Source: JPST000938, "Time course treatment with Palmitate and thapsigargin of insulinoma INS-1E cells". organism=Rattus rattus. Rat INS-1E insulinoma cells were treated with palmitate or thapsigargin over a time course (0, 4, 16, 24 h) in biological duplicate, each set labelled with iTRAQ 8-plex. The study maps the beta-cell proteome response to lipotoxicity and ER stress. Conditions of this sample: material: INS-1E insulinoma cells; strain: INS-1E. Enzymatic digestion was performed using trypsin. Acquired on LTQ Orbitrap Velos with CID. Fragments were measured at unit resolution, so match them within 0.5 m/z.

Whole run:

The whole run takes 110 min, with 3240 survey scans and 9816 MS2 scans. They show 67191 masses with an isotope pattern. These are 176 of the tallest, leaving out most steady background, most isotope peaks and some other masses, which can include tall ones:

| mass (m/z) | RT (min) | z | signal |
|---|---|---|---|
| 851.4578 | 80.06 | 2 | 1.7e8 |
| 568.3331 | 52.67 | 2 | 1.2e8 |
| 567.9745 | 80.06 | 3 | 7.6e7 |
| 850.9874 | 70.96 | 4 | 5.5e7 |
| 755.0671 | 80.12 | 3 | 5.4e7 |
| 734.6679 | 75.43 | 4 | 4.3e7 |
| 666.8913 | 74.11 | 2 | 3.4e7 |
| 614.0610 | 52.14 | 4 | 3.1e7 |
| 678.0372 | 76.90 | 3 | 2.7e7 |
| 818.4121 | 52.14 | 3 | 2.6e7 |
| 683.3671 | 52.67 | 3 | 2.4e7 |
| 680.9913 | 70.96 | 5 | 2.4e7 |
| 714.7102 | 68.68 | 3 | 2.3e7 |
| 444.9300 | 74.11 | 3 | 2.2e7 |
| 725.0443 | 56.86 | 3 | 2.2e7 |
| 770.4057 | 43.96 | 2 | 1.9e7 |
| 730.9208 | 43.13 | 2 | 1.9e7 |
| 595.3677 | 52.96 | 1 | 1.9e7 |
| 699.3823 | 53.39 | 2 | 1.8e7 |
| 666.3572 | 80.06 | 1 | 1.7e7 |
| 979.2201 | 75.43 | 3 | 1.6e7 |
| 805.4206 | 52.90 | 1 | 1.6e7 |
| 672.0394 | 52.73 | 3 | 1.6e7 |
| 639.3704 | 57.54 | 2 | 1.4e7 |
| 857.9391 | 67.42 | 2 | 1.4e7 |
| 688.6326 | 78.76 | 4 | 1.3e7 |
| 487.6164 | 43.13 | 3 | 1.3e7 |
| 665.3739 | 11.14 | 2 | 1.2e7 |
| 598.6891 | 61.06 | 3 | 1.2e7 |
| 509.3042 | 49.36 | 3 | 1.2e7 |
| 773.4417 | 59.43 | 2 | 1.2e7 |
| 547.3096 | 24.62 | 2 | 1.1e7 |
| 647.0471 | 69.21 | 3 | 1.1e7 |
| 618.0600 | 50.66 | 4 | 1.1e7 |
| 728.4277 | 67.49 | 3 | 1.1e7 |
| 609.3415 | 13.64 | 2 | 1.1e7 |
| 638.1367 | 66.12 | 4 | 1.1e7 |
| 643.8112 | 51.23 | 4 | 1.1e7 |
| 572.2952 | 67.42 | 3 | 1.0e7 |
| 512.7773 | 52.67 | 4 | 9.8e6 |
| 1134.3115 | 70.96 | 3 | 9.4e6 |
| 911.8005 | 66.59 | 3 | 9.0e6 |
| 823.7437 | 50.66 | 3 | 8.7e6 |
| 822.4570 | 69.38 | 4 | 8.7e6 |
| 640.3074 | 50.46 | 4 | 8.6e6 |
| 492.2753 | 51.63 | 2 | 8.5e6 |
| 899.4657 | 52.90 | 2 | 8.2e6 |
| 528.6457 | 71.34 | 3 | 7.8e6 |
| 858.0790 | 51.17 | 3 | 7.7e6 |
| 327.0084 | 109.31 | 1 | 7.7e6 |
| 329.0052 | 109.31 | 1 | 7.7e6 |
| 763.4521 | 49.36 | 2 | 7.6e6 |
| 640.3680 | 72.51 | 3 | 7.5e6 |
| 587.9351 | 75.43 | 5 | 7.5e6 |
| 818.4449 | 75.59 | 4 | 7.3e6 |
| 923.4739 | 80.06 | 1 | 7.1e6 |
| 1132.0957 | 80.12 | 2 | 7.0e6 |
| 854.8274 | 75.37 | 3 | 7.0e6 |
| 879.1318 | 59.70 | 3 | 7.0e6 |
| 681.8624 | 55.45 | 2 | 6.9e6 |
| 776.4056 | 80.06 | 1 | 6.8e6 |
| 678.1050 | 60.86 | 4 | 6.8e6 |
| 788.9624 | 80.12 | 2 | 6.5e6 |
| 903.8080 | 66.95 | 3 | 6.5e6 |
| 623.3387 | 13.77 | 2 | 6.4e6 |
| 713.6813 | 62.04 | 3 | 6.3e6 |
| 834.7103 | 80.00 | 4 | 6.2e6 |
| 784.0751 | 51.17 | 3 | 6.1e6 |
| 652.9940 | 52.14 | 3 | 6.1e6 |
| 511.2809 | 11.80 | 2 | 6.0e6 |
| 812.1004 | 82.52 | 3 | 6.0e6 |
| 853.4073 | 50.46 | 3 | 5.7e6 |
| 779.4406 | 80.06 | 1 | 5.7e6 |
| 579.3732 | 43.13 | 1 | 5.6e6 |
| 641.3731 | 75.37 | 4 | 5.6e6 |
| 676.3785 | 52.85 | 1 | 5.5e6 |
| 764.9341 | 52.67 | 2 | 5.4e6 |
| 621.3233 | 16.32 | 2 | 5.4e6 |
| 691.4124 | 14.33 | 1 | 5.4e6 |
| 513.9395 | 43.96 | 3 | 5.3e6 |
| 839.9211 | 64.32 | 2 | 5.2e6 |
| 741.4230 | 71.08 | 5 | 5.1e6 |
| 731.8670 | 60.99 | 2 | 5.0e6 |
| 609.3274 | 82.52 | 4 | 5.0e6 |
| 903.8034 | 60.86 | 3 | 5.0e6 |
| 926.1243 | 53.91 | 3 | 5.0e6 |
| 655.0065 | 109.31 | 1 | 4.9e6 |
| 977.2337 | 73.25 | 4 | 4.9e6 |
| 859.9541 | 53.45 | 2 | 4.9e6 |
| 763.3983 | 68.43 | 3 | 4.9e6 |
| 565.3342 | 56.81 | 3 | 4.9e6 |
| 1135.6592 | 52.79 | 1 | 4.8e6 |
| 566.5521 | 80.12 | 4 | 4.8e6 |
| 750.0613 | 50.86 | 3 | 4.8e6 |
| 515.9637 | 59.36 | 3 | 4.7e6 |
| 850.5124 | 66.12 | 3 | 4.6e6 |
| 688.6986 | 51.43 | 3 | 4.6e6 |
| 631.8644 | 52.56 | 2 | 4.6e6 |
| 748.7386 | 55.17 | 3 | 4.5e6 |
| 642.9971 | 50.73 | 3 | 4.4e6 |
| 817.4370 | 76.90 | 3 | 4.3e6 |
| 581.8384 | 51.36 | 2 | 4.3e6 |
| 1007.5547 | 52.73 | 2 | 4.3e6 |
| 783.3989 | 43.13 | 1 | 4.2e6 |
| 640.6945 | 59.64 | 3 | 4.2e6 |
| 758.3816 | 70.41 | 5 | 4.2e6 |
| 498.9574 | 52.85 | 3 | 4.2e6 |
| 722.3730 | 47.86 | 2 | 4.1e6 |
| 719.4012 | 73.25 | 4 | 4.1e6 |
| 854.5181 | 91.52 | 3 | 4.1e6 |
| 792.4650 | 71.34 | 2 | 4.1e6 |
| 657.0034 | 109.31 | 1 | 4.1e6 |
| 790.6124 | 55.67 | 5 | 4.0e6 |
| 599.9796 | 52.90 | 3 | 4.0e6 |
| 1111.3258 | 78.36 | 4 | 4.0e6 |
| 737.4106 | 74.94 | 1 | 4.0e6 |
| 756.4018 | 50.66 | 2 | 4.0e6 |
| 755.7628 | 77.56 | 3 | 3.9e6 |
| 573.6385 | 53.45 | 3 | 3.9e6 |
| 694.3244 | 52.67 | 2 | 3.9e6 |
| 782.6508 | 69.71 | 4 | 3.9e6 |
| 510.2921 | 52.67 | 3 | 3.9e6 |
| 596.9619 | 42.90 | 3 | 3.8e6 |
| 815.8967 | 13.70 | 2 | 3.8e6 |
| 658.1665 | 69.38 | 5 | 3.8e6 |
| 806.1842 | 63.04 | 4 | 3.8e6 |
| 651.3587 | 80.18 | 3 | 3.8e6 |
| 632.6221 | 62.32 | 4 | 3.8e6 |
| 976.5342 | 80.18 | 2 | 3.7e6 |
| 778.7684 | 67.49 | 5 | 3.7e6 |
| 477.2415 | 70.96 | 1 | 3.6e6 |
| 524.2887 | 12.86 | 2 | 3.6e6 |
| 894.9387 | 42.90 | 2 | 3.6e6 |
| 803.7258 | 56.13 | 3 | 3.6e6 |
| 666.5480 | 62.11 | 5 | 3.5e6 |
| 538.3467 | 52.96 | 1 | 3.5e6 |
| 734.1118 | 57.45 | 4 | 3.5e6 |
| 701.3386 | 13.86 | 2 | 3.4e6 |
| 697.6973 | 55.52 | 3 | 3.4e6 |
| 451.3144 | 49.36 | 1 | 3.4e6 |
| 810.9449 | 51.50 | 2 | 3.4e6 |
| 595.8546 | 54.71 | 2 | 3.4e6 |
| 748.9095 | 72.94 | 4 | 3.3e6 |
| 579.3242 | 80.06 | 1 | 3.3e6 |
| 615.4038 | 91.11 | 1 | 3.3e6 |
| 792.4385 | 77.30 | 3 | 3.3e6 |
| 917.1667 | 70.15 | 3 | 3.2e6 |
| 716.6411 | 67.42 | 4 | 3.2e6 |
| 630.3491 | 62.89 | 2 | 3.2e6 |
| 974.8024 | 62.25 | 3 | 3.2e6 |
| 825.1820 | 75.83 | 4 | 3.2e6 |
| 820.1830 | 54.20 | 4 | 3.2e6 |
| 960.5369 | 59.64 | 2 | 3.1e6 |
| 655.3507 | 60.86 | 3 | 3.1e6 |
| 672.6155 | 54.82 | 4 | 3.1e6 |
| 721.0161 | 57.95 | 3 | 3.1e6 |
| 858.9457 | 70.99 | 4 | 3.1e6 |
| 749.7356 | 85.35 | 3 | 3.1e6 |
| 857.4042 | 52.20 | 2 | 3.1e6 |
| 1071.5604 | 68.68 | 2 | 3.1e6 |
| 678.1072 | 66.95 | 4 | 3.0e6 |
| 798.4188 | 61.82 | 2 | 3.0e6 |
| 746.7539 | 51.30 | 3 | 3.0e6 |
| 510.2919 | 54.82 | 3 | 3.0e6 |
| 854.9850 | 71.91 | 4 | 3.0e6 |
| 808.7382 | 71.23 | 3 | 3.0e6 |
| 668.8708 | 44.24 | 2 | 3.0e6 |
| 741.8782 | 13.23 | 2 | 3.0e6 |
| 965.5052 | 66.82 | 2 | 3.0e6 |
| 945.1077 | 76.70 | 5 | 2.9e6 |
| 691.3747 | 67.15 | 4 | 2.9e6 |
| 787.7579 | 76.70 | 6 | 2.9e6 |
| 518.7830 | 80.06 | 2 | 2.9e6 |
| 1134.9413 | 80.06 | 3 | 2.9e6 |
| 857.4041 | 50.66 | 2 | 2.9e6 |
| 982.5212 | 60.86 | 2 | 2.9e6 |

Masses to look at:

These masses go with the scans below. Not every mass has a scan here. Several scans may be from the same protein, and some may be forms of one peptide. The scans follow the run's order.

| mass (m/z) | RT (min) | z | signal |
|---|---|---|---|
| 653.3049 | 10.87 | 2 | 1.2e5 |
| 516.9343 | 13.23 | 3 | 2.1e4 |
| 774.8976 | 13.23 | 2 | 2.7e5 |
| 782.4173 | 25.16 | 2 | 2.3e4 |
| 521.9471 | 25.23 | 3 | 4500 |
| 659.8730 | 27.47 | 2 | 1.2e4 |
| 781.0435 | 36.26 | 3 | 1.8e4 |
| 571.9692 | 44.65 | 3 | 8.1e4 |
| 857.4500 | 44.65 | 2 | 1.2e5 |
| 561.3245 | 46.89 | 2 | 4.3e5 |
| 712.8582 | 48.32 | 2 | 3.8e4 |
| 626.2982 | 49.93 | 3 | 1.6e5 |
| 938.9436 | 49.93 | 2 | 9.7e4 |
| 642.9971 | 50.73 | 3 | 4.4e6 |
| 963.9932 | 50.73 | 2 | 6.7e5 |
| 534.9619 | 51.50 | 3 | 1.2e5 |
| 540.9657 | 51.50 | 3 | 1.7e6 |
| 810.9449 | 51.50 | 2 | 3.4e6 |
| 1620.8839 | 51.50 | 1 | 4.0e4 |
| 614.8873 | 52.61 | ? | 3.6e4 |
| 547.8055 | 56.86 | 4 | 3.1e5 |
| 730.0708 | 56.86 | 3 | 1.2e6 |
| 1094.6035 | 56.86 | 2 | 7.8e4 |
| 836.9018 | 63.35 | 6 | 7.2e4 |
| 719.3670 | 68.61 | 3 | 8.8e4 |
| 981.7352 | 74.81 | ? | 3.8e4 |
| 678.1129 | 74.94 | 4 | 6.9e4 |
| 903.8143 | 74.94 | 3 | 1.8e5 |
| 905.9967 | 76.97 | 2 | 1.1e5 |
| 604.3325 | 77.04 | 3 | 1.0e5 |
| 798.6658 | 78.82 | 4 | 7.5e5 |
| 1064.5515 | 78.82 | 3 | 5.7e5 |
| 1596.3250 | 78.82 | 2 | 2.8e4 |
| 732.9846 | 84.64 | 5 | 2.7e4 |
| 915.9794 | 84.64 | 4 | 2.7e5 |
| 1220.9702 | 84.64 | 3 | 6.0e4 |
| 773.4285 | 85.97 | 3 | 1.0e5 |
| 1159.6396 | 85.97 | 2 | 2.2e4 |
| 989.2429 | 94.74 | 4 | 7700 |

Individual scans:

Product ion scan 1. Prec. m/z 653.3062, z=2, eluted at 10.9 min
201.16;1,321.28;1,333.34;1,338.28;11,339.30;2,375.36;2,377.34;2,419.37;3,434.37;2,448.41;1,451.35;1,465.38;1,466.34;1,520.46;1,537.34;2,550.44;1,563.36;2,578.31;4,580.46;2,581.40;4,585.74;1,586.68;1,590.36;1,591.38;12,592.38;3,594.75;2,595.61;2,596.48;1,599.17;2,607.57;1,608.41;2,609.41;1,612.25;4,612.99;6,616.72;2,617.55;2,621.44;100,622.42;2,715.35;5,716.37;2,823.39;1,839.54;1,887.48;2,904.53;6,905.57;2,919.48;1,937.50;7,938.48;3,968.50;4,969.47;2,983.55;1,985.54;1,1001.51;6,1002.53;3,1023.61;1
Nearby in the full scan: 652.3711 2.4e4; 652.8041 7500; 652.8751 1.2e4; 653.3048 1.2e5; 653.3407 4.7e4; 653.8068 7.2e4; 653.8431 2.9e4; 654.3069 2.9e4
Assignments: 338.28 y2, 715.35 y5, 419.37 b1, 591.38 b3, 968.50 b6, 563.36 a3, 592.38 b3 M+1, 716.37 y5 M+1, 969.47 b6 M+1
Match: (itraq8)-NGDTM(ox)EYR
Confidence in the match: fairly high, 90%
Source protein: Talin 1 (Tln1, G3V852, Rattus norvegicus)

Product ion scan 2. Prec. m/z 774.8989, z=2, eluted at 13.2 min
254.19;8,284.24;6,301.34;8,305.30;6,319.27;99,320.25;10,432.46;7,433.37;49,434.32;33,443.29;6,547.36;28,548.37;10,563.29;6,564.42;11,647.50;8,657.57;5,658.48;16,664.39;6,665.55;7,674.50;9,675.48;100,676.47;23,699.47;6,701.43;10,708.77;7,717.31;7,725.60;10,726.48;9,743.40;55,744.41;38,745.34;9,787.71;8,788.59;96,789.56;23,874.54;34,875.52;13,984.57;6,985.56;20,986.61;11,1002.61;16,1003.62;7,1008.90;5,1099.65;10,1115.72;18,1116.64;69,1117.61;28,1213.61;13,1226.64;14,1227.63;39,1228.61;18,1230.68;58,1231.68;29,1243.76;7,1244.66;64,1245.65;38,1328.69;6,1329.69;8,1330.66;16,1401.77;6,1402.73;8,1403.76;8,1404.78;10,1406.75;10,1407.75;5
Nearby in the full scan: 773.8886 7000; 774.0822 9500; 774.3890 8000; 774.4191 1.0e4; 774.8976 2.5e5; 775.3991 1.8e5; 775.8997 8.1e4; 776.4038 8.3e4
Assignments: 319.27 y3, 434.32 y4, 563.29 y5, 664.39 y6, 874.54 y8, 1002.61 y9, 1116.64 y10, 433.37 b1, 547.36 b2, 675.48 b3, 788.59 b4, 1115.72 b7, 1230.68 b8, 301.34 y3-H2O, 984.57 y9-H2O, 985.56 y9-NH3, 1099.65 y10-NH3, 657.57 b3-H2O, 658.48 b3-NH3, 1213.61 b8-NH3, 647.50 a3, 548.37 b2 M+1, 676.47 b3 M+1, 789.56 b4 M+1, 875.52 y8 M+1, 1003.62 y9 M+1, 1117.61 y10 M+1, 1231.68 b8 M+1
Match: (itraq8)-QNQIPTEDGSR
Confidence in the match: high, 99%
Source protein: Actin-histidine N-methyltransferase (Setd3, G3V6U9, Rattus norvegicus)

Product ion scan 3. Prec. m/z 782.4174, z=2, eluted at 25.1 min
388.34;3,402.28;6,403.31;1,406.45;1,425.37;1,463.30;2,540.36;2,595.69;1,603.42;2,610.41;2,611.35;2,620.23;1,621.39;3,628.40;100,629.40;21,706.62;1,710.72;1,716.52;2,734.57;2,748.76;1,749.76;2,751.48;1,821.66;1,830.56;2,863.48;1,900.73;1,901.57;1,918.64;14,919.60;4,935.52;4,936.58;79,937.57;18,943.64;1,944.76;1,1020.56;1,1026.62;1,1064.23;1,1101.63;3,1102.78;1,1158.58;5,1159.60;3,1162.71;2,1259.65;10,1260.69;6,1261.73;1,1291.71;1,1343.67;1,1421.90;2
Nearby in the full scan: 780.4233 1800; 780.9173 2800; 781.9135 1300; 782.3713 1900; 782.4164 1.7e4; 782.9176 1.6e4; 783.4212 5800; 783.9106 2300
Assignments: 402.28 y3, 628.40 y5, 830.56 y7, 1101.63 y10, 1158.58 y11, 621.39 b4, 936.58 b7, 1162.71 b9, 611.35 y5-NH3, 716.52 b5-H2O, 918.64 b7-H2O, 403.31 y3 M+1, 629.40 y5 M+1, 919.60 b7-H2O M+1, 937.57 b7 M+1, 1102.78 y10 M+1, 1159.60 y11 M+1
Match: (itraq8)-TGGTLSDPEVQR
Confidence in the match: high, 99%
Source protein: DENN domain containing 1A (Dennd1a, A0ABK0LPF5, Rattus norvegicus)

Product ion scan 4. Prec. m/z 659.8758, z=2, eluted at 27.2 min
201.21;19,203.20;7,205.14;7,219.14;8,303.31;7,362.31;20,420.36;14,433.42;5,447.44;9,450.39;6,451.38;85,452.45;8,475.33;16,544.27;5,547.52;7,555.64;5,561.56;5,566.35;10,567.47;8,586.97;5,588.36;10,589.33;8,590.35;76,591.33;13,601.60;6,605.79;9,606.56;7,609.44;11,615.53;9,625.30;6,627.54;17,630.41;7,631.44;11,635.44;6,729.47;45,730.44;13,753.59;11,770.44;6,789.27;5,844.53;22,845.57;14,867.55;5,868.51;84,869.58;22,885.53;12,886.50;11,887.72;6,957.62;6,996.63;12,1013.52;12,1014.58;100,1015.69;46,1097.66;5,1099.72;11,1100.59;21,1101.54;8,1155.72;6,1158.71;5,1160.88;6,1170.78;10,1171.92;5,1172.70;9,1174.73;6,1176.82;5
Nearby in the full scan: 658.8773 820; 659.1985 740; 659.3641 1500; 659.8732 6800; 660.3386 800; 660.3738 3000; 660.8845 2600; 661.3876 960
Assignments: -
Match: none found

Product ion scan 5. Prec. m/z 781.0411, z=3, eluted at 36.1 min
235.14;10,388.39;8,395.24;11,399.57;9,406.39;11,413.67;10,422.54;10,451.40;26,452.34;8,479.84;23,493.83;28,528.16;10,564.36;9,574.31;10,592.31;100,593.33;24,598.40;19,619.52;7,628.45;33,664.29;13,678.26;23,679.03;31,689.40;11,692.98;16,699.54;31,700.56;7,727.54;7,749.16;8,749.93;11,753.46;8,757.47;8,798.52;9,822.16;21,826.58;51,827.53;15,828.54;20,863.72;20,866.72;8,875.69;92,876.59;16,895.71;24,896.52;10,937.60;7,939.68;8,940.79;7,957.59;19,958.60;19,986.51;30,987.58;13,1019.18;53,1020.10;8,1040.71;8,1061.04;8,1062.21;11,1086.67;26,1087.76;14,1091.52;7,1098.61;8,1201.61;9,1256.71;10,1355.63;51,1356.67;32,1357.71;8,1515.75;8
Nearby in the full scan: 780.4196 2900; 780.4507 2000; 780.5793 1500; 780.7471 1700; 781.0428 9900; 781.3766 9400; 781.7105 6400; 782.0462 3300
Assignments: 451.40 y1, 598.40 y2, 699.54 y3, 828.54 y4, 957.59 y5, 1086.67 y6, 1201.61 y7, 1355.63 y9, 678.26 y9^2+, 1515.75 y10, 875.69 y12^2+, 406.39 b1, 592.31 b3, 689.40 b4, 826.58 b5, 986.51 b6, 493.83 b6^2+, 628.45 b9^2+, 692.98 b10^2+, 757.47 b11^2+, 822.16 b12^2+, 574.31 b3-H2O, 619.52 b9-H2O^2+, 564.36 a3, 798.52 a5, 452.34 y1 M+1, 593.33 b3 M+1, 700.56 y3 M+1, 827.53 b5 M+1, 987.58 b6 M+1, 1087.76 y6 M+1, 1356.67 y9 M+1
Match: (itraq8)-TGEPHC(cam)PGDEEETFK(itraq8)
Confidence in the match: high, 99%
Source protein: Carboxypeptidase D (Cpd, Q9JHW1, Rattus norvegicus)

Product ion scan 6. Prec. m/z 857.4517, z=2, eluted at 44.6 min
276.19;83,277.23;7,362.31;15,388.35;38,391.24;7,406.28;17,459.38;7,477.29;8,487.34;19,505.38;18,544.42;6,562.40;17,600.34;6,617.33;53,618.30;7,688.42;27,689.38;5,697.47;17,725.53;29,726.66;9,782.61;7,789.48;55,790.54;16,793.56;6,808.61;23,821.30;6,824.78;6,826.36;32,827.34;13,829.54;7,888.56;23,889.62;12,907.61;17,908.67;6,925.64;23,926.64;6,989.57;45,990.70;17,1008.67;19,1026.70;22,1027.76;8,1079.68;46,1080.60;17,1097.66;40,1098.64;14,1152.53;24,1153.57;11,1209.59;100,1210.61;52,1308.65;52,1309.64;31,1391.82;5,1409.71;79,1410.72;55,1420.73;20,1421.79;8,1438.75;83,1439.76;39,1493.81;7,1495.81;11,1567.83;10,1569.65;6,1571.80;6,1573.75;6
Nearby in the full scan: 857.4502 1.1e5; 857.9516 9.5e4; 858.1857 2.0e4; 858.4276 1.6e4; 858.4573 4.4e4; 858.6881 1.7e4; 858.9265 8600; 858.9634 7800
Assignments: 276.19 y2, 391.24 y3, 617.33 y5, 688.42 y6, 789.48 y7, 888.56 y8, 989.57 y9, 1152.53 y10, 1209.59 y11, 1308.65 y12, 406.28 b1, 505.38 b2, 562.40 b3, 725.53 b4, 826.36 b5, 925.64 b6, 1026.70 b7, 1097.66 b8, 1438.75 b11, 600.34 y5-NH3, 487.34 b2-H2O, 544.42 b3-H2O, 808.61 b5-H2O, 907.61 b6-H2O, 1008.67 b7-H2O, 1079.68 b8-H2O, 1420.73 b11-H2O, 477.29 a2, 697.47 a4, 618.30 y5 M+1, 689.38 y6 M+1, 726.66 b4 M+1, 790.54 y7 M+1, 827.34 b5 M+1, 889.62 y8 M+1, 908.67 b6-H2O M+1, 926.64 b6 M+1, 990.70 y9 M+1, 1027.76 b7 M+1, 1080.60 b8-H2O M+1, 1098.64 b8 M+1, 1153.57 y10 M+1, 1210.61 y11 M+1, 1309.64 y12 M+1, 1421.79 b11-H2O M+1, 1439.76 b11 M+1
Match: (itraq8)-TVGYTVTAPEDTR
Confidence in the match: high, 99%
Source protein: Phosphomannomutase (Pmm2, B5DF46, Rattus norvegicus)

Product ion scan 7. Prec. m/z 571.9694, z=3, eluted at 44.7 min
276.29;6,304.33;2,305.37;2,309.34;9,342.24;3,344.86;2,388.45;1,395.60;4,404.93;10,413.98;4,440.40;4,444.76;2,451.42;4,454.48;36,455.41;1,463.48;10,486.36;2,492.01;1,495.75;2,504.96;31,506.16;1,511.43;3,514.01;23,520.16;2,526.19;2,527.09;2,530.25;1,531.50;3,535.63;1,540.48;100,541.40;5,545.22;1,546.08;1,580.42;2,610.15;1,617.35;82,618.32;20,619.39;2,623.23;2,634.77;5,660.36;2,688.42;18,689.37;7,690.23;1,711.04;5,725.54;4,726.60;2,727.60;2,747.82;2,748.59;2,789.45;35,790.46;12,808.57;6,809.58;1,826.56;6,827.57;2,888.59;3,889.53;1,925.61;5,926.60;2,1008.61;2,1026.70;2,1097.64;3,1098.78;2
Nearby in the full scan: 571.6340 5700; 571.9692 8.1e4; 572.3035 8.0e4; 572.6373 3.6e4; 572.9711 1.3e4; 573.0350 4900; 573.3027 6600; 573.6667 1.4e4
Same neutral mass as scan 6, at another charge and at about the same time. Recurring here: that scan's b6, b7, b8, y2, y5, y6, y7 and y8.
Assignments: 276.29 y2, 617.35 y5, 309.34 y5^2+, 688.42 y6, 344.86 y6^2+, 789.45 y7, 888.59 y8, 725.54 b4, 826.56 b5, 925.61 b6, 463.48 b6^2+, 1026.70 b7, 514.01 b7^2+, 1097.64 b8, 486.36 y9-H2O^2+, 808.57 b5-H2O, 404.93 b5-H2O^2+, 454.48 b6-H2O^2+, 504.96 b7-H2O^2+, 540.48 b8-H2O^2+, 711.04 b11-H2O^2+, 618.32 y5 M+1, 689.37 y6 M+1, 726.60 b4 M+1, 790.46 y7 M+1, 809.58 b5-H2O M+1, 827.57 b5 M+1, 889.53 y8 M+1, 926.60 b6 M+1, 1098.78 b8 M+1
Match: (itraq8)-TVGYTVTAPEDTR
Confidence in the match: high, 99%
Source protein: Phosphomannomutase (Pmm2, B5DF46, Rattus norvegicus)

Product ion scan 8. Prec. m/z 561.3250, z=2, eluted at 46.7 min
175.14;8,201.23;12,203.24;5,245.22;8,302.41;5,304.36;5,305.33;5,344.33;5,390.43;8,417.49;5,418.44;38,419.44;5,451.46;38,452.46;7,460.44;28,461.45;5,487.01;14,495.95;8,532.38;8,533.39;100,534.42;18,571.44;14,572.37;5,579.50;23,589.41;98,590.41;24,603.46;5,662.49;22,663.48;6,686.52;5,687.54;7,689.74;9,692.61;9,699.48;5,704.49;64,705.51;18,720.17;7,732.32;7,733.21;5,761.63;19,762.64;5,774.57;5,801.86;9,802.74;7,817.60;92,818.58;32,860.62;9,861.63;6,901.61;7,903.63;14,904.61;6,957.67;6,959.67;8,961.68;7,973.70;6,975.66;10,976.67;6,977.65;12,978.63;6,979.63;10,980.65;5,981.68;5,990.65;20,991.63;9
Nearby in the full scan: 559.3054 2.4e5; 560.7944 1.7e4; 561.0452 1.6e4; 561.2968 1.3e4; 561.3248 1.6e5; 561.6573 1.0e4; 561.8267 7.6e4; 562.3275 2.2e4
Assignments: 175.14 y1, 460.44 y4, 589.41 y5, 704.49 y6, 418.44 b1, 533.39 b2, 662.49 b3, 761.63 b4, 860.62 b5, 245.22 y2-NH3, 344.33 y3-NH3, 571.44 y5-H2O, 686.52 y6-H2O, 687.54 y6-NH3, 390.43 a1, 419.44 b1 M+1, 461.45 y4 M+1, 534.42 b2 M+1, 590.41 y5 M+1, 663.48 b3 M+1, 705.51 y6 M+1, 762.64 b4 M+1, 861.63 b5 M+1
Match: (itraq8)-IDEVVSR
Confidence in the match: high, 99%
Source protein: RNA demethylase ALKBH5 (Alkbh5, D3ZKD3, Rattus norvegicus)

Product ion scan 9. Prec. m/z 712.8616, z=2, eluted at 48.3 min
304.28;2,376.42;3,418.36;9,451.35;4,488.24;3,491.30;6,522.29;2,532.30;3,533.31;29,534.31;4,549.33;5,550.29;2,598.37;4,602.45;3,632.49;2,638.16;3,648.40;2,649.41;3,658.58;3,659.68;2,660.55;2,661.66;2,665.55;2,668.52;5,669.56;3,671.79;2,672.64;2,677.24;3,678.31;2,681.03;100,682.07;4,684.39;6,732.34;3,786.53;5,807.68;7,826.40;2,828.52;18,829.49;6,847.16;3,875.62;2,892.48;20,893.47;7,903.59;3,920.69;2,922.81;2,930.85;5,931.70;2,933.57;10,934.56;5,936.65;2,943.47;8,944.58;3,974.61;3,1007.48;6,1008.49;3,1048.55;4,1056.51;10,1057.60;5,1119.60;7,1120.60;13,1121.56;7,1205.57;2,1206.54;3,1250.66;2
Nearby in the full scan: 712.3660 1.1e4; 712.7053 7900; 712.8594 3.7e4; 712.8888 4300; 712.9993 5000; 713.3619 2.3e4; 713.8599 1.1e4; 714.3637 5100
Assignments: 304.28 y2, 451.35 y3, 732.34 y6, 892.48 y7, 1007.48 y8, 418.36 b1, 533.31 b2, 903.59 b5, 974.61 b6, 1121.56 b7, 1250.66 b8, 534.31 b2 M+1, 893.47 y7 M+1, 1008.49 y8 M+1
Match: (itraq8)-LDC(cam)PLAM(ox)ER
Confidence in the match: high, 99%
Source protein: Vacuolar protein sorting-associated protein 28 homolog (Vps28, B5DEN9, Rattus norvegicus)

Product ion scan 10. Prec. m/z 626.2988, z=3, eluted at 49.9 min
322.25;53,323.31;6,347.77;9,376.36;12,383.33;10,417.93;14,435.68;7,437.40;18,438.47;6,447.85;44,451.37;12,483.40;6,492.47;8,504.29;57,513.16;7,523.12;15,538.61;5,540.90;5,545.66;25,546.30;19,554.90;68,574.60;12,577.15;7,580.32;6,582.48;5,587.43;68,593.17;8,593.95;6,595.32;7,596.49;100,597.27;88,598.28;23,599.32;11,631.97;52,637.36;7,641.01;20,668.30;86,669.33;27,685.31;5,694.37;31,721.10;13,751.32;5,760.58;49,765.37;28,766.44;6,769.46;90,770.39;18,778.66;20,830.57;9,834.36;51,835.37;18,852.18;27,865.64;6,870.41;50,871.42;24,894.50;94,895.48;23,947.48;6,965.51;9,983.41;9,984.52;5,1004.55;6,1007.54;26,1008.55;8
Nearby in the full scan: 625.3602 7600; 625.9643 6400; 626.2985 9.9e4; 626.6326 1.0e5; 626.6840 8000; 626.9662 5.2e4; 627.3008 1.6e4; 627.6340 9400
Assignments: 322.25 y2, 597.27 y4, 668.30 y5, 870.41 y7, 435.68 y7^2+, 983.41 y8, 492.47 y8^2+, 376.36 b1, 580.32 b3, 637.36 b4, 694.37 b5, 765.37 b6, 383.33 b6^2+, 894.50 b7, 447.85 b7^2+, 1007.54 b8, 504.29 b8^2+, 554.90 b9^2+, 641.01 b11^2+, 721.10 b12^2+, 778.66 b13^2+, 852.18 b14^2+, 965.51 y8-H2O, 483.40 y8-H2O^2+, 596.49 b10-H2O^2+, 631.97 b11-H2O^2+, 769.46 y6 or b13-H2O^2+, 598.28 y4 M+1, 669.33 y5 M+1, 766.44 b6 M+1, 871.42 y7 M+1, 895.48 b7 M+1, 984.52 y8 M+1, 1008.55 b8 M+1
Match: (itraq8)-AM(ox)GGGAELTTAC(cam)DFR
Confidence in the match: high, 99%
Source protein: Ethylmalonyl-CoA decarboxylase (Echdc1, Q6AYG5, Rattus norvegicus)

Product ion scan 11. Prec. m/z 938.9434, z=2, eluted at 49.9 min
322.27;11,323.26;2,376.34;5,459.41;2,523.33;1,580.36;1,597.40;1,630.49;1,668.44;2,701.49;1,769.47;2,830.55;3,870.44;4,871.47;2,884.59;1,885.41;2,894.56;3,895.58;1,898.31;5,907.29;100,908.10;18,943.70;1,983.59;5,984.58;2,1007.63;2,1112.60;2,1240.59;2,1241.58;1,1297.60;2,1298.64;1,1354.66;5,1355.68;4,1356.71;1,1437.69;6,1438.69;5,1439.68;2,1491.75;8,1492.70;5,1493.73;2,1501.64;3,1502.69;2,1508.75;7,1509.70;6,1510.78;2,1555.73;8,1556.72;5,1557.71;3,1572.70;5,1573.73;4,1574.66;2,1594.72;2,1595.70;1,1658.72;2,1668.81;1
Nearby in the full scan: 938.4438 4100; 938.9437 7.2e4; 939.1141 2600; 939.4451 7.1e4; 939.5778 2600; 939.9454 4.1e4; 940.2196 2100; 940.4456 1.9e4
Same neutral mass as scan 10, in a different charge state and at about the same time. Recurring here: that scan's b1, b7, b8, y2, y7 and y8.
Assignments: 322.27 y2, 769.47 y6, 870.44 y7, 983.59 y8, 1112.60 y9, 1354.66 y13, 1501.64 y14, 376.34 b1, 523.33 b2, 894.56 b7, 1007.63 b8, 1555.73 b13, 871.47 y7 M+1, 895.58 b7 M+1, 984.58 y8 M+1, 1355.68 y13 M+1, 1502.69 y14 M+1, 1556.72 b13 M+1
Match: (itraq8)-AM(ox)GGGAELTTAC(cam)DFR
Confidence in the match: high, 99%
Source protein: Ethylmalonyl-CoA decarboxylase (Echdc1, Q6AYG5, Rattus norvegicus)

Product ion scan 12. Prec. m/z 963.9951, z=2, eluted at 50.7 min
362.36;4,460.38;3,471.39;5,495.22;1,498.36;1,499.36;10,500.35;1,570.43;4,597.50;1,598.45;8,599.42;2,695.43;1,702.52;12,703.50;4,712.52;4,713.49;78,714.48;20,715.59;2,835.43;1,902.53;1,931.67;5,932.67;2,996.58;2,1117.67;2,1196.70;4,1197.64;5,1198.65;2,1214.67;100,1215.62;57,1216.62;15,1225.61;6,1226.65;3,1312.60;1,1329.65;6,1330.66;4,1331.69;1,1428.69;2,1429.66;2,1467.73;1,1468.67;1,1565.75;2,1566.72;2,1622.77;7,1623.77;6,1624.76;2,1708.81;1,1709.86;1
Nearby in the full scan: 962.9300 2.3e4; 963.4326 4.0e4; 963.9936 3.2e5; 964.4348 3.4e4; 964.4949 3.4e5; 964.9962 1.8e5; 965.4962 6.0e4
Assignments: 460.38 y4, 702.52 y6, 931.67 y8, 1117.67 y10, 1214.67 y11, 1329.65 y12, 1428.69 y13, 362.36 b1, 499.36 b2, 598.45 b3, 713.49 b4, 996.58 b7, 1225.61 b9, 1467.73 b11, 1196.70 y11-H2O, 695.43 b4-H2O, 1622.77 b13-NH3, 471.39 a2, 570.43 a3, 500.35 b2 M+1, 599.42 b3 M+1, 703.50 y6 M+1, 714.48 b4 M+1, 932.67 y8 M+1, 1215.62 y11 M+1, 1226.65 b9 M+1, 1330.66 y12 M+1, 1429.66 y13 M+1, 1468.67 b11 M+1, 1623.77 b13-NH3 M+1
Match: (itraq8)-GHVDPGENDLETALR
Confidence in the match: high, 99%
Source protein: Bis(5'-nucleosyl)-tetraphosphatase [asymmetrical] (Nudt2, Q6PEC0, Rattus norvegicus)

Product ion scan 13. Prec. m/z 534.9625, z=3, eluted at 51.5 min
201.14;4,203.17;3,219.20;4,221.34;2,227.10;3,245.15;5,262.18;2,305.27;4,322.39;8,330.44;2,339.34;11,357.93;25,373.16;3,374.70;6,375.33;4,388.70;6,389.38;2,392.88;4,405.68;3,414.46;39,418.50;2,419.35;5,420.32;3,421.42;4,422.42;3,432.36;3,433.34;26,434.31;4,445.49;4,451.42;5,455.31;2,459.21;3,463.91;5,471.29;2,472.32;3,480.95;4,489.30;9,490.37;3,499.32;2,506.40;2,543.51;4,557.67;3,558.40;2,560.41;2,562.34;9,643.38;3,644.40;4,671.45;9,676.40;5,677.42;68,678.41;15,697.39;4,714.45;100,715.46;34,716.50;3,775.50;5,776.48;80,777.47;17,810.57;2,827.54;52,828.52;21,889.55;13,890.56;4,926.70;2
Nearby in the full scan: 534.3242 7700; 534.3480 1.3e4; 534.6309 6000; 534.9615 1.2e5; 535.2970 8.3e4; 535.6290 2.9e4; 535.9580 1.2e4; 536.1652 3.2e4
Assignments: 262.18 y2, 375.33 y3, 489.30 y4, 560.41 y5, 643.38 y6, 322.39 y6^2+, 714.45 y7, 357.93 y7^2+, 827.54 y8, 414.46 y8^2+, 926.70 y9, 463.91 y9^2+, 433.34 b1, 562.34 b2, 677.42 b3, 339.34 b3^2+, 776.48 b4, 889.55 b5, 671.45 b10^2+, 471.29 y4-H2O, 434.31 b1 M+1, 490.37 y4 M+1, 678.41 b3 M+1, 715.46 y7 M+1, 777.47 b4 M+1, 828.52 y8 M+1, 890.56 b5 M+1
Match: (itraq8)-QEDVIAT(-h2o)ANLSR
Confidence in the match: fairly high, 90%
Source protein: Talin 1 (Tln1, G3V852, Rattus norvegicus)

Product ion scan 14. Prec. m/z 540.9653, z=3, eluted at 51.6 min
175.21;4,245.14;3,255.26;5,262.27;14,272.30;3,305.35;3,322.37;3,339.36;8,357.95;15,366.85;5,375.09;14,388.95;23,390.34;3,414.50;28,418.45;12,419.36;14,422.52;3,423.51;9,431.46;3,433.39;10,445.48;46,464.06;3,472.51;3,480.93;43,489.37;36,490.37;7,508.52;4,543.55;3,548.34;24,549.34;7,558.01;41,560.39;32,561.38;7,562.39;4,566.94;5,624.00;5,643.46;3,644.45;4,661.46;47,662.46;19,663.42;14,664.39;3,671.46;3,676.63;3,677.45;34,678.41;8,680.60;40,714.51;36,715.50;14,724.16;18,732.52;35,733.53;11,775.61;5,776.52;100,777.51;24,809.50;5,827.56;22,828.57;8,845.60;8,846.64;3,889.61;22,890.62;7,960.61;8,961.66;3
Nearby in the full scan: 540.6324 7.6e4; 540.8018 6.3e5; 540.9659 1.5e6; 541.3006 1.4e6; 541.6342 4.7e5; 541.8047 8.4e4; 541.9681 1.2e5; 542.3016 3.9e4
Compared with scan 13, this peptide measures about 18.01 Da heavier. The peaks in common include scan 13's b1, b3, b3^2+, b4, b5, y2, y4 and y5. Moved by the same mass, divided by the ion's charge: that scan's b10^2+ to 680.60, y6 to 661.46, y7 to 732.52, y7^2+ to 366.85, y8 to 845.60.
Assignments: 175.21 y1, 262.27 y2, 489.37 y4, 560.39 y5, 661.46 y6, 732.52 y7, 366.85 y7^2+, 845.60 y8, 423.51 y8^2+, 433.39 b1, 677.45 b3, 339.36 b3^2+, 776.52 b4, 388.95 b4^2+, 889.61 b5, 445.48 b5^2+, 960.61 b6, 480.93 b6^2+, 566.94 b8^2+, 624.00 b9^2+, 680.60 b10^2+, 724.16 b11^2+, 643.46 y6-H2O, 644.45 y6-NH3, 357.95 y7-H2O^2+, 827.56 y8-H2O, 414.50 y8-H2O^2+, 558.01 b8-H2O^2+, 671.46 b10-H2O^2+, 490.37 y4 M+1, 561.38 y5 M+1, 662.46 y6 M+1, 678.41 b3 M+1, 733.53 y7 M+1, 777.51 b4 M+1, 828.57 y8-H2O M+1, 846.64 y8 M+1, 890.62 b5 M+1, 961.66 b6 M+1
Match: (itraq8)-QEDVIATANLSR
Confidence in the match: high, 99%
Source protein: Talin 1 (Tln1, G3V852, Rattus norvegicus)

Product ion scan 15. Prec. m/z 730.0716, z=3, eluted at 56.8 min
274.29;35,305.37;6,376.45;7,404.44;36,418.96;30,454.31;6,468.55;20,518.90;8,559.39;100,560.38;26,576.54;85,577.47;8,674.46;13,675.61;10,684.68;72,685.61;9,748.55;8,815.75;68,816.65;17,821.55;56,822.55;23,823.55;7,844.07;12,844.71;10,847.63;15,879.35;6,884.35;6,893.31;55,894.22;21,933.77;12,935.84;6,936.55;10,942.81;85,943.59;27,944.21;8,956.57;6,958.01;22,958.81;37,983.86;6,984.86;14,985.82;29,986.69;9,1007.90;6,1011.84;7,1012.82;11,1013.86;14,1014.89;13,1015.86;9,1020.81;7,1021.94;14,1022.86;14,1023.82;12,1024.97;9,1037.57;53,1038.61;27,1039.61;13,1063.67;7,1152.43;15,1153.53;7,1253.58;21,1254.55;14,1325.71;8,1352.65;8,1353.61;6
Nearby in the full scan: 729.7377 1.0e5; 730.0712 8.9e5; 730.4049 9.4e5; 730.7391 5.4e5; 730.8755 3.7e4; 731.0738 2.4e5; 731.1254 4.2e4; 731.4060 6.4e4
Assignments: 274.29 y2, 559.39 y5, 674.46 y6, 821.55 y7, 936.55 y8, 1037.57 y9, 1152.43 y10, 1253.58 y11, 1352.65 y12, 893.31 y13^2+, 404.44 b1, 418.96 b2^2+, 935.84 b3, 518.90 b4^2+, 684.68 b7^2+, 815.75 b9^2+, 844.07 b10^2+, 958.01 b12^2+, 1007.90 b13^2+, 376.45 a1, 468.55 b3^2+ or y8^2+, 576.54 b5^2+ or y10^2+, 560.38 y5 M+1, 822.55 y7 M+1, 1038.61 y9 M+1, 1153.53 y10 M+1, 1254.55 y11 M+1, 1353.61 y12 M+1
Match: (itraq8)-VK(itraq8)VTDTDFDGVEVR
Confidence in the match: high, 99%
Source protein: Neutral cholesterol ester hydrolase 1 (Nceh1, B2GV54, Rattus norvegicus)

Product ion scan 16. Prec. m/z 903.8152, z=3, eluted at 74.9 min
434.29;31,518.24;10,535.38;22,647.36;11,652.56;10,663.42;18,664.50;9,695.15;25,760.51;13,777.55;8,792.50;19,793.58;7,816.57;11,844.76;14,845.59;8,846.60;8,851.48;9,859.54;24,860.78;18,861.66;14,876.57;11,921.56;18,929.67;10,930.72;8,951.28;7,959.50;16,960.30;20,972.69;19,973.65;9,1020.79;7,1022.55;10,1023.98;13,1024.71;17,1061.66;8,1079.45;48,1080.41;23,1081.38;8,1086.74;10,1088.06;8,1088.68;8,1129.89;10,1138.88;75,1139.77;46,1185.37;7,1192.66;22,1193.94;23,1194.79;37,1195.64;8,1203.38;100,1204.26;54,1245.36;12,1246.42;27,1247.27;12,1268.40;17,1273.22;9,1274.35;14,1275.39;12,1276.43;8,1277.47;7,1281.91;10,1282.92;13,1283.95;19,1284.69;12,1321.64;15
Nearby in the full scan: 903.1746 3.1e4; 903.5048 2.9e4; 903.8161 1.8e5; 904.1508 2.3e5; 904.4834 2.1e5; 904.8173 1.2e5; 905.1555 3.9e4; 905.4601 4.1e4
Assignments: 777.55 y6, 876.57 y7, 695.15 y12^2+, 844.76 y15^2+, 959.50 y17^2+, 1138.88 y20^2+, 434.29 b1, 663.42 b3, 792.50 b4, 921.56 b5, 1022.55 b6, 1192.66 b8, 1321.64 b9, 1268.40 b20^2+, 647.36 y5-NH3, 760.51 y6-NH3, 859.54 y7-NH3, 1061.66 b7-H2O, 535.38 y4 or b2, 1023.98 y18^2+ or b16^2+, 1079.45 b7 or b17-H2O^2+, 1088.06 y19^2+ or b17^2+, 793.58 b4 M+1
Match: (itraq8)-ETQEETGIEASQLIVLEGFRR
Confidence in the match: high, 99%
Source protein: Bis(5'-nucleosyl)-tetraphosphatase [asymmetrical] (Nudt2, Q6PEC0, Rattus norvegicus)

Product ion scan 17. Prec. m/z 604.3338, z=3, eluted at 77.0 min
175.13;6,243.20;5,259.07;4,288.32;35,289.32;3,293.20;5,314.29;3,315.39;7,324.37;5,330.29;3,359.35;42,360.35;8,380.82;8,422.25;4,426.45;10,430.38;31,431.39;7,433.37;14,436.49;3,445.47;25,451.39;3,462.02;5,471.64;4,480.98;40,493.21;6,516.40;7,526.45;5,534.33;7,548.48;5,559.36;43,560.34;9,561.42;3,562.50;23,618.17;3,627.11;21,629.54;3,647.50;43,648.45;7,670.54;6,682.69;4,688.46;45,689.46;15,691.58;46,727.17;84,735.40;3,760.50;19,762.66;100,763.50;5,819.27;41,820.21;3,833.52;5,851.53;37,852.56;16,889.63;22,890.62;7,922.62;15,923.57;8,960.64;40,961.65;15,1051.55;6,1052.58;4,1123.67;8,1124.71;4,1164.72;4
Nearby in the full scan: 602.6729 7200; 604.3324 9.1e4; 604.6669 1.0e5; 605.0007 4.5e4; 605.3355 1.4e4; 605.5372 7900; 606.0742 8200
Assignments: 175.13 y1, 288.32 y2, 359.35 y3, 430.38 y4, 559.36 y5, 688.46 y6, 851.53 y7, 426.45 y7^2+, 922.62 y8, 462.02 y8^2+, 1051.55 y9, 526.45 y9^2+, 1164.72 y10, 433.37 b1, 534.33 b2, 647.50 b3, 760.50 b4, 889.63 b5, 445.47 b5^2+, 960.64 b6, 480.98 b6^2+, 1123.67 b7, 562.50 b7^2+, 627.11 b8^2+, 691.58 b9^2+, 727.17 b10^2+, 762.66 b11^2+, 819.27 b12^2+, 833.52 y7-H2O, 516.40 b2-H2O, 629.54 b3-H2O, 360.35 y3 M+1, 431.39 y4 M+1, 560.34 y5 M+1, 648.45 b3 M+1, 689.46 y6 M+1, 852.56 y7 M+1, 890.62 b5 M+1, 923.57 y8 M+1, 961.65 b6 M+1, 1052.58 y9 M+1, 1124.71 b7 M+1
Match: (itraq8)-QTILEAYEEAALR
Confidence in the match: high, 99%
Source protein: Zinc finger translocation associated (Zfta, F1LWF3, Rattus norvegicus)

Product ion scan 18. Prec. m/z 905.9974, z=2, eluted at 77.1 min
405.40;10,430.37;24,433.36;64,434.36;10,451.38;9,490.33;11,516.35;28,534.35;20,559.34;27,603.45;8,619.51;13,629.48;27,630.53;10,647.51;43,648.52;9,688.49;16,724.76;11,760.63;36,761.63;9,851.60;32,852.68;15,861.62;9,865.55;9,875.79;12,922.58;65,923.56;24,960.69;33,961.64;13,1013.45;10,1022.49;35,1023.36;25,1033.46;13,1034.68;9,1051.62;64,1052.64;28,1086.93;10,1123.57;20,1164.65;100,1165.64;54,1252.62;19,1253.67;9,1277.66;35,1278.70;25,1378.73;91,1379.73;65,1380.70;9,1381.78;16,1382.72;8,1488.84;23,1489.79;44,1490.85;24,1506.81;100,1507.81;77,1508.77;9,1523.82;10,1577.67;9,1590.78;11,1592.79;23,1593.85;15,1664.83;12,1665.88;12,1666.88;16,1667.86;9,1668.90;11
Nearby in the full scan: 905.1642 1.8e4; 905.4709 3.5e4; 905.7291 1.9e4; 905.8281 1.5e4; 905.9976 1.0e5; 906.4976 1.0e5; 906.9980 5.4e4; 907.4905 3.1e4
Same neutral mass as scan 17, in a different charge state and at about the same time. Shared peaks include scan 17's b6, y4, y5, y6, y7, y8, y9 and y10.
Assignments: 430.37 y4, 559.34 y5, 688.49 y6, 851.60 y7, 922.58 y8, 1051.62 y9, 1164.65 y10, 1277.66 y11, 1378.73 y12, 433.36 b1, 534.35 b2, 647.51 b3, 760.63 b4, 960.69 b6, 1252.62 b8, 1381.78 b9, 1523.82 b11, 516.35 b2-H2O, 629.48 b3-H2O, 1506.81 b11-NH3, 405.40 a1, 619.51 a3, 861.62 a5, 434.36 b1 M+1, 648.52 b3 M+1, 761.63 b4 M+1, 852.68 y7 M+1, 923.56 y8 M+1, 961.64 b6 M+1, 1052.64 y9 M+1, 1165.64 y10 M+1, 1253.67 b8 M+1, 1278.70 y11 M+1, 1379.73 y12 M+1, 1382.72 b9 M+1, 1507.81 b11-NH3 M+1
Match: (itraq8)-QTILEAYEEAALR
Confidence in the match: high, 99%
Source protein: Zinc finger translocation associated (Zfta, F1LWF3, Rattus norvegicus)

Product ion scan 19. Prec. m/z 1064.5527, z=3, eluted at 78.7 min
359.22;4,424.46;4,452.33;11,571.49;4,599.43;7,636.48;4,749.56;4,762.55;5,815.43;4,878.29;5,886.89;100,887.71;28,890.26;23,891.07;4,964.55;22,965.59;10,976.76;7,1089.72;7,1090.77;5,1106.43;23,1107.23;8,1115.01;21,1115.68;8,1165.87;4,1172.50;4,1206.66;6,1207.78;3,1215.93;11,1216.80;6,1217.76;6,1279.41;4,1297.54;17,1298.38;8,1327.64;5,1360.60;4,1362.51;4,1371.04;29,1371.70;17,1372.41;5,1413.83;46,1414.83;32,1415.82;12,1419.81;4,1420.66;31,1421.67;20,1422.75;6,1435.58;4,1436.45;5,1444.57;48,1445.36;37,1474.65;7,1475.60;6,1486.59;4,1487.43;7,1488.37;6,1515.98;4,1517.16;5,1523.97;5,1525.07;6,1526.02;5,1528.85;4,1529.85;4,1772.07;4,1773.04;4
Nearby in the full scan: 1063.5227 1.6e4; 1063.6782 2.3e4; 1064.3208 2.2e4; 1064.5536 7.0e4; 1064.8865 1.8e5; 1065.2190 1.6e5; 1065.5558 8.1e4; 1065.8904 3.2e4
Assignments: 636.48 y5, 749.56 y6, 976.76 y8, 1089.72 y9, 1413.83 y12, 1528.85 y13, 1772.07 y15, 886.89 y15^2+, 1115.01 y19^2+, 1215.93 y21^2+, 1297.54 y22^2+, 1371.04 y23^2+, 452.33 b1, 599.43 b2, 762.55 b3, 964.55 b5, 1206.66 b7, 1420.66 b9, 890.26 b12^2+, 1165.87 b17^2+, 1106.43 y19-NH3^2+, 571.49 a2, 965.59 b5 M+1, 1090.77 y9 M+1, 1207.78 b7 M+1, 1414.83 y12 M+1, 1421.67 b9 M+1, 1529.85 y13 M+1, 1773.04 y15 M+1
Match: (itraq8)-FFYSDQNVDSRDPVQLNLLYVQAR
Confidence in the match: high, 99%
Source protein: Talin 1 (Tln1, G3V852, Rattus norvegicus)

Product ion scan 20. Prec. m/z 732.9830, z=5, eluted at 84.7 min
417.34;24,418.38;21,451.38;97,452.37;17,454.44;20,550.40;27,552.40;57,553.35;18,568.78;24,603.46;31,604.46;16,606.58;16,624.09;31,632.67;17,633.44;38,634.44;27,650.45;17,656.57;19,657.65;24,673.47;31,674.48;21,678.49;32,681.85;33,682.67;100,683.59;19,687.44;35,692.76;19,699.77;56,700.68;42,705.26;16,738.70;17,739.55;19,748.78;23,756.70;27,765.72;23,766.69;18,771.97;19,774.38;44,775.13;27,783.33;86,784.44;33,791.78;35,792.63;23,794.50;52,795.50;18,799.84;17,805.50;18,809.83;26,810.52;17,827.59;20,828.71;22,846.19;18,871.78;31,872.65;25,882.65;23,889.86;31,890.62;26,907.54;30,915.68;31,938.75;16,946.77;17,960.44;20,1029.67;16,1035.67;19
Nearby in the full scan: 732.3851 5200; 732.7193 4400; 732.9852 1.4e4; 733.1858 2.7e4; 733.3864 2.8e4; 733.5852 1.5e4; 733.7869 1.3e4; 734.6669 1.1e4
Assignments: 451.38 y1, 552.40 y2, 882.65 y5, 656.57 y9^2+, 650.45 b3, 794.50 b5, 907.54 b6, 1035.67 b7, 452.37 y1 M+1, 553.35 y2 M+1, 795.50 b5 M+1
Match: (itraq8)-TEDSGLQTQVIAAATQC(cam)ALSTSQLVAC(cam)TK(itraq8)
Confidence in the match: fairly high, 90%
Source protein: Talin 1 (Tln1, G3V852, Rattus norvegicus)

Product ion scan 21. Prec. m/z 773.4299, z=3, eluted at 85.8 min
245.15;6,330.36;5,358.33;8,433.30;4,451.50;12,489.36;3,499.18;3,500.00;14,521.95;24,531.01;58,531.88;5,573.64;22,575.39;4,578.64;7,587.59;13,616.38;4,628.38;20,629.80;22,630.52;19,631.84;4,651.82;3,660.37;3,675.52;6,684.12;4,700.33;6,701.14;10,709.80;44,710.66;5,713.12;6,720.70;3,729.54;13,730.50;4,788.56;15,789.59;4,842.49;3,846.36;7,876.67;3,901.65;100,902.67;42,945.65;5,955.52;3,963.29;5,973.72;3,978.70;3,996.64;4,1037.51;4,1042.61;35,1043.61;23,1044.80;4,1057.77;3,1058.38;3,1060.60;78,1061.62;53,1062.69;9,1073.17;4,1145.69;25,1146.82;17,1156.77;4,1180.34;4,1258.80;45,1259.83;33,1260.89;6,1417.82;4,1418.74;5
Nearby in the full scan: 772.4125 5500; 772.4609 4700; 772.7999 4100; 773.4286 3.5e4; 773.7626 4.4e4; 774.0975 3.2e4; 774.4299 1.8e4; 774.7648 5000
Assignments: 628.38 y6, 729.54 y7, 1060.60 y10, 531.01 y10^2+, 587.59 y11^2+, 1417.82 y13, 709.80 y13^2+, 489.36 b2, 675.52 b4, 788.56 b5, 901.65 b6, 451.50 b6^2+, 500.00 b7^2+, 1145.69 b8, 573.64 b8^2+, 1258.80 b9, 629.80 b9^2+, 521.95 y10-H2O^2+, 713.12 b11-H2O^2+, 978.70 b16-H2O^2+, 730.50 y7 M+1, 789.59 b5 M+1, 902.67 b6 M+1, 1061.62 y10 M+1, 1146.82 b8 M+1, 1259.83 b9 M+1, 1418.74 y13 M+1
Match: (itraq8)-LAADLLPFIPSM(ox)TPGEVAR
Confidence in the match: high, 99%
Source protein: FAST kinase domain-containing protein 4 (Tbrg4, Q5M9G9, Rattus norvegicus)

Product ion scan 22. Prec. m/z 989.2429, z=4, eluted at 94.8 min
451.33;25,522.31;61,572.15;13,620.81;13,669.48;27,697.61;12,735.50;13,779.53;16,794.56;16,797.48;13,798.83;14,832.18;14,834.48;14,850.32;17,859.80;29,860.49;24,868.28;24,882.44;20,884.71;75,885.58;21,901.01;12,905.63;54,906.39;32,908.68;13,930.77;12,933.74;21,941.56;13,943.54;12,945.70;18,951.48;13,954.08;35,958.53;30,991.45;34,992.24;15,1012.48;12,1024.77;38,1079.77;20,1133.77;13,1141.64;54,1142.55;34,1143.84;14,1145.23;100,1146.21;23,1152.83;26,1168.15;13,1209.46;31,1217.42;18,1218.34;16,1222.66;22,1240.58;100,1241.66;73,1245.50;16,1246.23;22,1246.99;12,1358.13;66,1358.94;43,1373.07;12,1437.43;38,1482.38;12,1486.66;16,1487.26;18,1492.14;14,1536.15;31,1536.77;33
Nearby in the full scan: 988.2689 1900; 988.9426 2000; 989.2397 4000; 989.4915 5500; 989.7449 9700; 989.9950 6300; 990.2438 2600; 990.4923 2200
Assignments: 451.33 y1, 522.31 y2, 669.48 y3, 797.48 y4, 884.71 y5, 1152.83 y16^2+, 1209.46 y17^2+, 1358.13 y20^2+, 905.63 y20^3+, 794.56 b4, 941.56 b5, 1012.48 b6, 1141.64 b7, 1240.58 b8, 1486.66 b22^2+, 1536.15 b23^2+, 779.53 y4-H2O, 1222.66 b8-H2O, 885.58 y5 M+1, 1142.55 b7 M+1, 1241.66 b8 M+1
Match: (itraq8)-C(cam)P(ox)TDFAEVPSILM(ox)EYFSNDYRVVSQFAK(itraq8)
Confidence in the match: medium, 65%
Close rivals: (itraq8)-C(cam)P(ox)TDFAEVP(ox)SILMEYFSNDYRVVSQFAK(itraq8), very low, 10%; anything else, very low, 25%
The site of the modification is ambiguous.
Source protein: Mitochondrial intermediate peptidase (Mipep, Q01992, Rattus norvegicus), if the peptide is right

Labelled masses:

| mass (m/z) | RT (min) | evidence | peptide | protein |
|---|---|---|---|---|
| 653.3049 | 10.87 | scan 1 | (itraq8)-NGDTM(ox)EYR | Tln1 |
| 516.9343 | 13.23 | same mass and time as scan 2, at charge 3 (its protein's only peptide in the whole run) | (itraq8)-QNQIPTEDGSR | Setd3 (rests on one peptide) |
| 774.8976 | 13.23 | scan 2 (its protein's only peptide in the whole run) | (itraq8)-QNQIPTEDGSR | Setd3 (rests on one peptide) |
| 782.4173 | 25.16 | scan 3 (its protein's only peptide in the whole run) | (itraq8)-TGGTLSDPEVQR | Dennd1a (rests on one peptide) |
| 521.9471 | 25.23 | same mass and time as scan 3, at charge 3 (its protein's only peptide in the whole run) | (itraq8)-TGGTLSDPEVQR | Dennd1a (rests on one peptide) |
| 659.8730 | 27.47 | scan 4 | no label | - |
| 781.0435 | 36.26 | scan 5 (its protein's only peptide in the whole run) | (itraq8)-TGEPHC(cam)PGDEEETFK(itraq8) | Cpd (rests on one peptide) |
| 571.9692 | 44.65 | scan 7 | (itraq8)-TVGYTVTAPEDTR | Pmm2 |
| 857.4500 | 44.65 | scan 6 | (itraq8)-TVGYTVTAPEDTR | Pmm2 |
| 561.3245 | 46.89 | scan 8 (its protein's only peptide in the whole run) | (itraq8)-IDEVVSR | Alkbh5 (rests on one peptide) |
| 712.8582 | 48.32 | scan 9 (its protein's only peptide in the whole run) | (itraq8)-LDC(cam)PLAM(ox)ER | Vps28 (rests on one peptide) |
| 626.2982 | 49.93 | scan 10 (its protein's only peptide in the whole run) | (itraq8)-AM(ox)GGGAELTTAC(cam)DFR | Echdc1 (rests on one peptide) |
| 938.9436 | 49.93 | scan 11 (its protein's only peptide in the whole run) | (itraq8)-AM(ox)GGGAELTTAC(cam)DFR | Echdc1 (rests on one peptide) |
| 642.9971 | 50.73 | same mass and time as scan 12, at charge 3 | (itraq8)-GHVDPGENDLETALR | Nudt2 |
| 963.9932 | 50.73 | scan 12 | (itraq8)-GHVDPGENDLETALR | Nudt2 |
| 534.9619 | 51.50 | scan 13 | (itraq8)-QEDVIAT(-h2o)ANLSR | Tln1 |
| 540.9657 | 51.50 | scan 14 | (itraq8)-QEDVIATANLSR | Tln1 |
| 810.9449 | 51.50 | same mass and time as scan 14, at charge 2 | (itraq8)-QEDVIATANLSR | Tln1 |
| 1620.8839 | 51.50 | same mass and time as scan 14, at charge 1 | (itraq8)-QEDVIATANLSR | Tln1 |
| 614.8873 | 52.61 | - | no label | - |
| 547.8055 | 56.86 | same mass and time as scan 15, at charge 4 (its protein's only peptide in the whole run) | (itraq8)-VK(itraq8)VTDTDFDGVEVR | Nceh1 (rests on one peptide) |
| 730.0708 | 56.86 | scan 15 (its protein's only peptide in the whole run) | (itraq8)-VK(itraq8)VTDTDFDGVEVR | Nceh1 (rests on one peptide) |
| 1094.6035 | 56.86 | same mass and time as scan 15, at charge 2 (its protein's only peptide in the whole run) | (itraq8)-VK(itraq8)VTDTDFDGVEVR | Nceh1 (rests on one peptide) |
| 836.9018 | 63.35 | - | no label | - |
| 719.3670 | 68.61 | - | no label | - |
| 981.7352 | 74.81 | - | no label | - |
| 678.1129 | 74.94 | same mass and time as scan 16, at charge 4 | (itraq8)-ETQEETGIEASQLIVLEGFRR | Nudt2 |
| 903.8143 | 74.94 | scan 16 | (itraq8)-ETQEETGIEASQLIVLEGFRR | Nudt2 |
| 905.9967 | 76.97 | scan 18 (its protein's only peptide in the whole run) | (itraq8)-QTILEAYEEAALR | Zfta (rests on one peptide) |
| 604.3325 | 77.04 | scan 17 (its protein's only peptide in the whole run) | (itraq8)-QTILEAYEEAALR | Zfta (rests on one peptide) |
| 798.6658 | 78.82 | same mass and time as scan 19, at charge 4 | (itraq8)-FFYSDQNVDSRDPVQLNLLYVQAR | Tln1 |
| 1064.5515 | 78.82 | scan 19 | (itraq8)-FFYSDQNVDSRDPVQLNLLYVQAR | Tln1 |
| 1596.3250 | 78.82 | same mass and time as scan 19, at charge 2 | (itraq8)-FFYSDQNVDSRDPVQLNLLYVQAR | Tln1 |
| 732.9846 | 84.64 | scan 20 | (itraq8)-TEDSGLQTQVIAAATQC(cam)ALSTSQLVAC(cam)TK(itraq8) | Tln1 |
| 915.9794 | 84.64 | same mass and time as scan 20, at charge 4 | (itraq8)-TEDSGLQTQVIAAATQC(cam)ALSTSQLVAC(cam)TK(itraq8) | Tln1 |
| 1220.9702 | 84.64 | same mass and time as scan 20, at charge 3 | (itraq8)-TEDSGLQTQVIAAATQC(cam)ALSTSQLVAC(cam)TK(itraq8) | Tln1 |
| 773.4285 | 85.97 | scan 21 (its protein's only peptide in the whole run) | (itraq8)-LAADLLPFIPSM(ox)TPGEVAR | Tbrg4 (rests on one peptide) |
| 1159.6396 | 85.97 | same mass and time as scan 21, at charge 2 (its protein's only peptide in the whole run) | (itraq8)-LAADLLPFIPSM(ox)TPGEVAR | Tbrg4 (rests on one peptide) |
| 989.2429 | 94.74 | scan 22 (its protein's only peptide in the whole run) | (itraq8)-C(cam)P(ox)TDFAEVPSILM(ox)EYFSNDYRVVSQFAK(itraq8) (uncertain) | Mipep, if the peptide is right (rests on one peptide) |

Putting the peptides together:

- Scans 1, 13, 14, 19 and 20: 4 peptides of Talin 1 (Tln1, G3V852, Rattus norvegicus). These scans cover residues 75-82, 197-220, 742-770 and 2247-2258 of its 2590 residues.
- Scans 12 and 16: 2 peptides of Bis(5'-nucleosyl)-tetraphosphatase [asymmetrical] (Nudt2, Q6PEC0, Rattus norvegicus). These scans cover residues 43-78 of its 147 residues.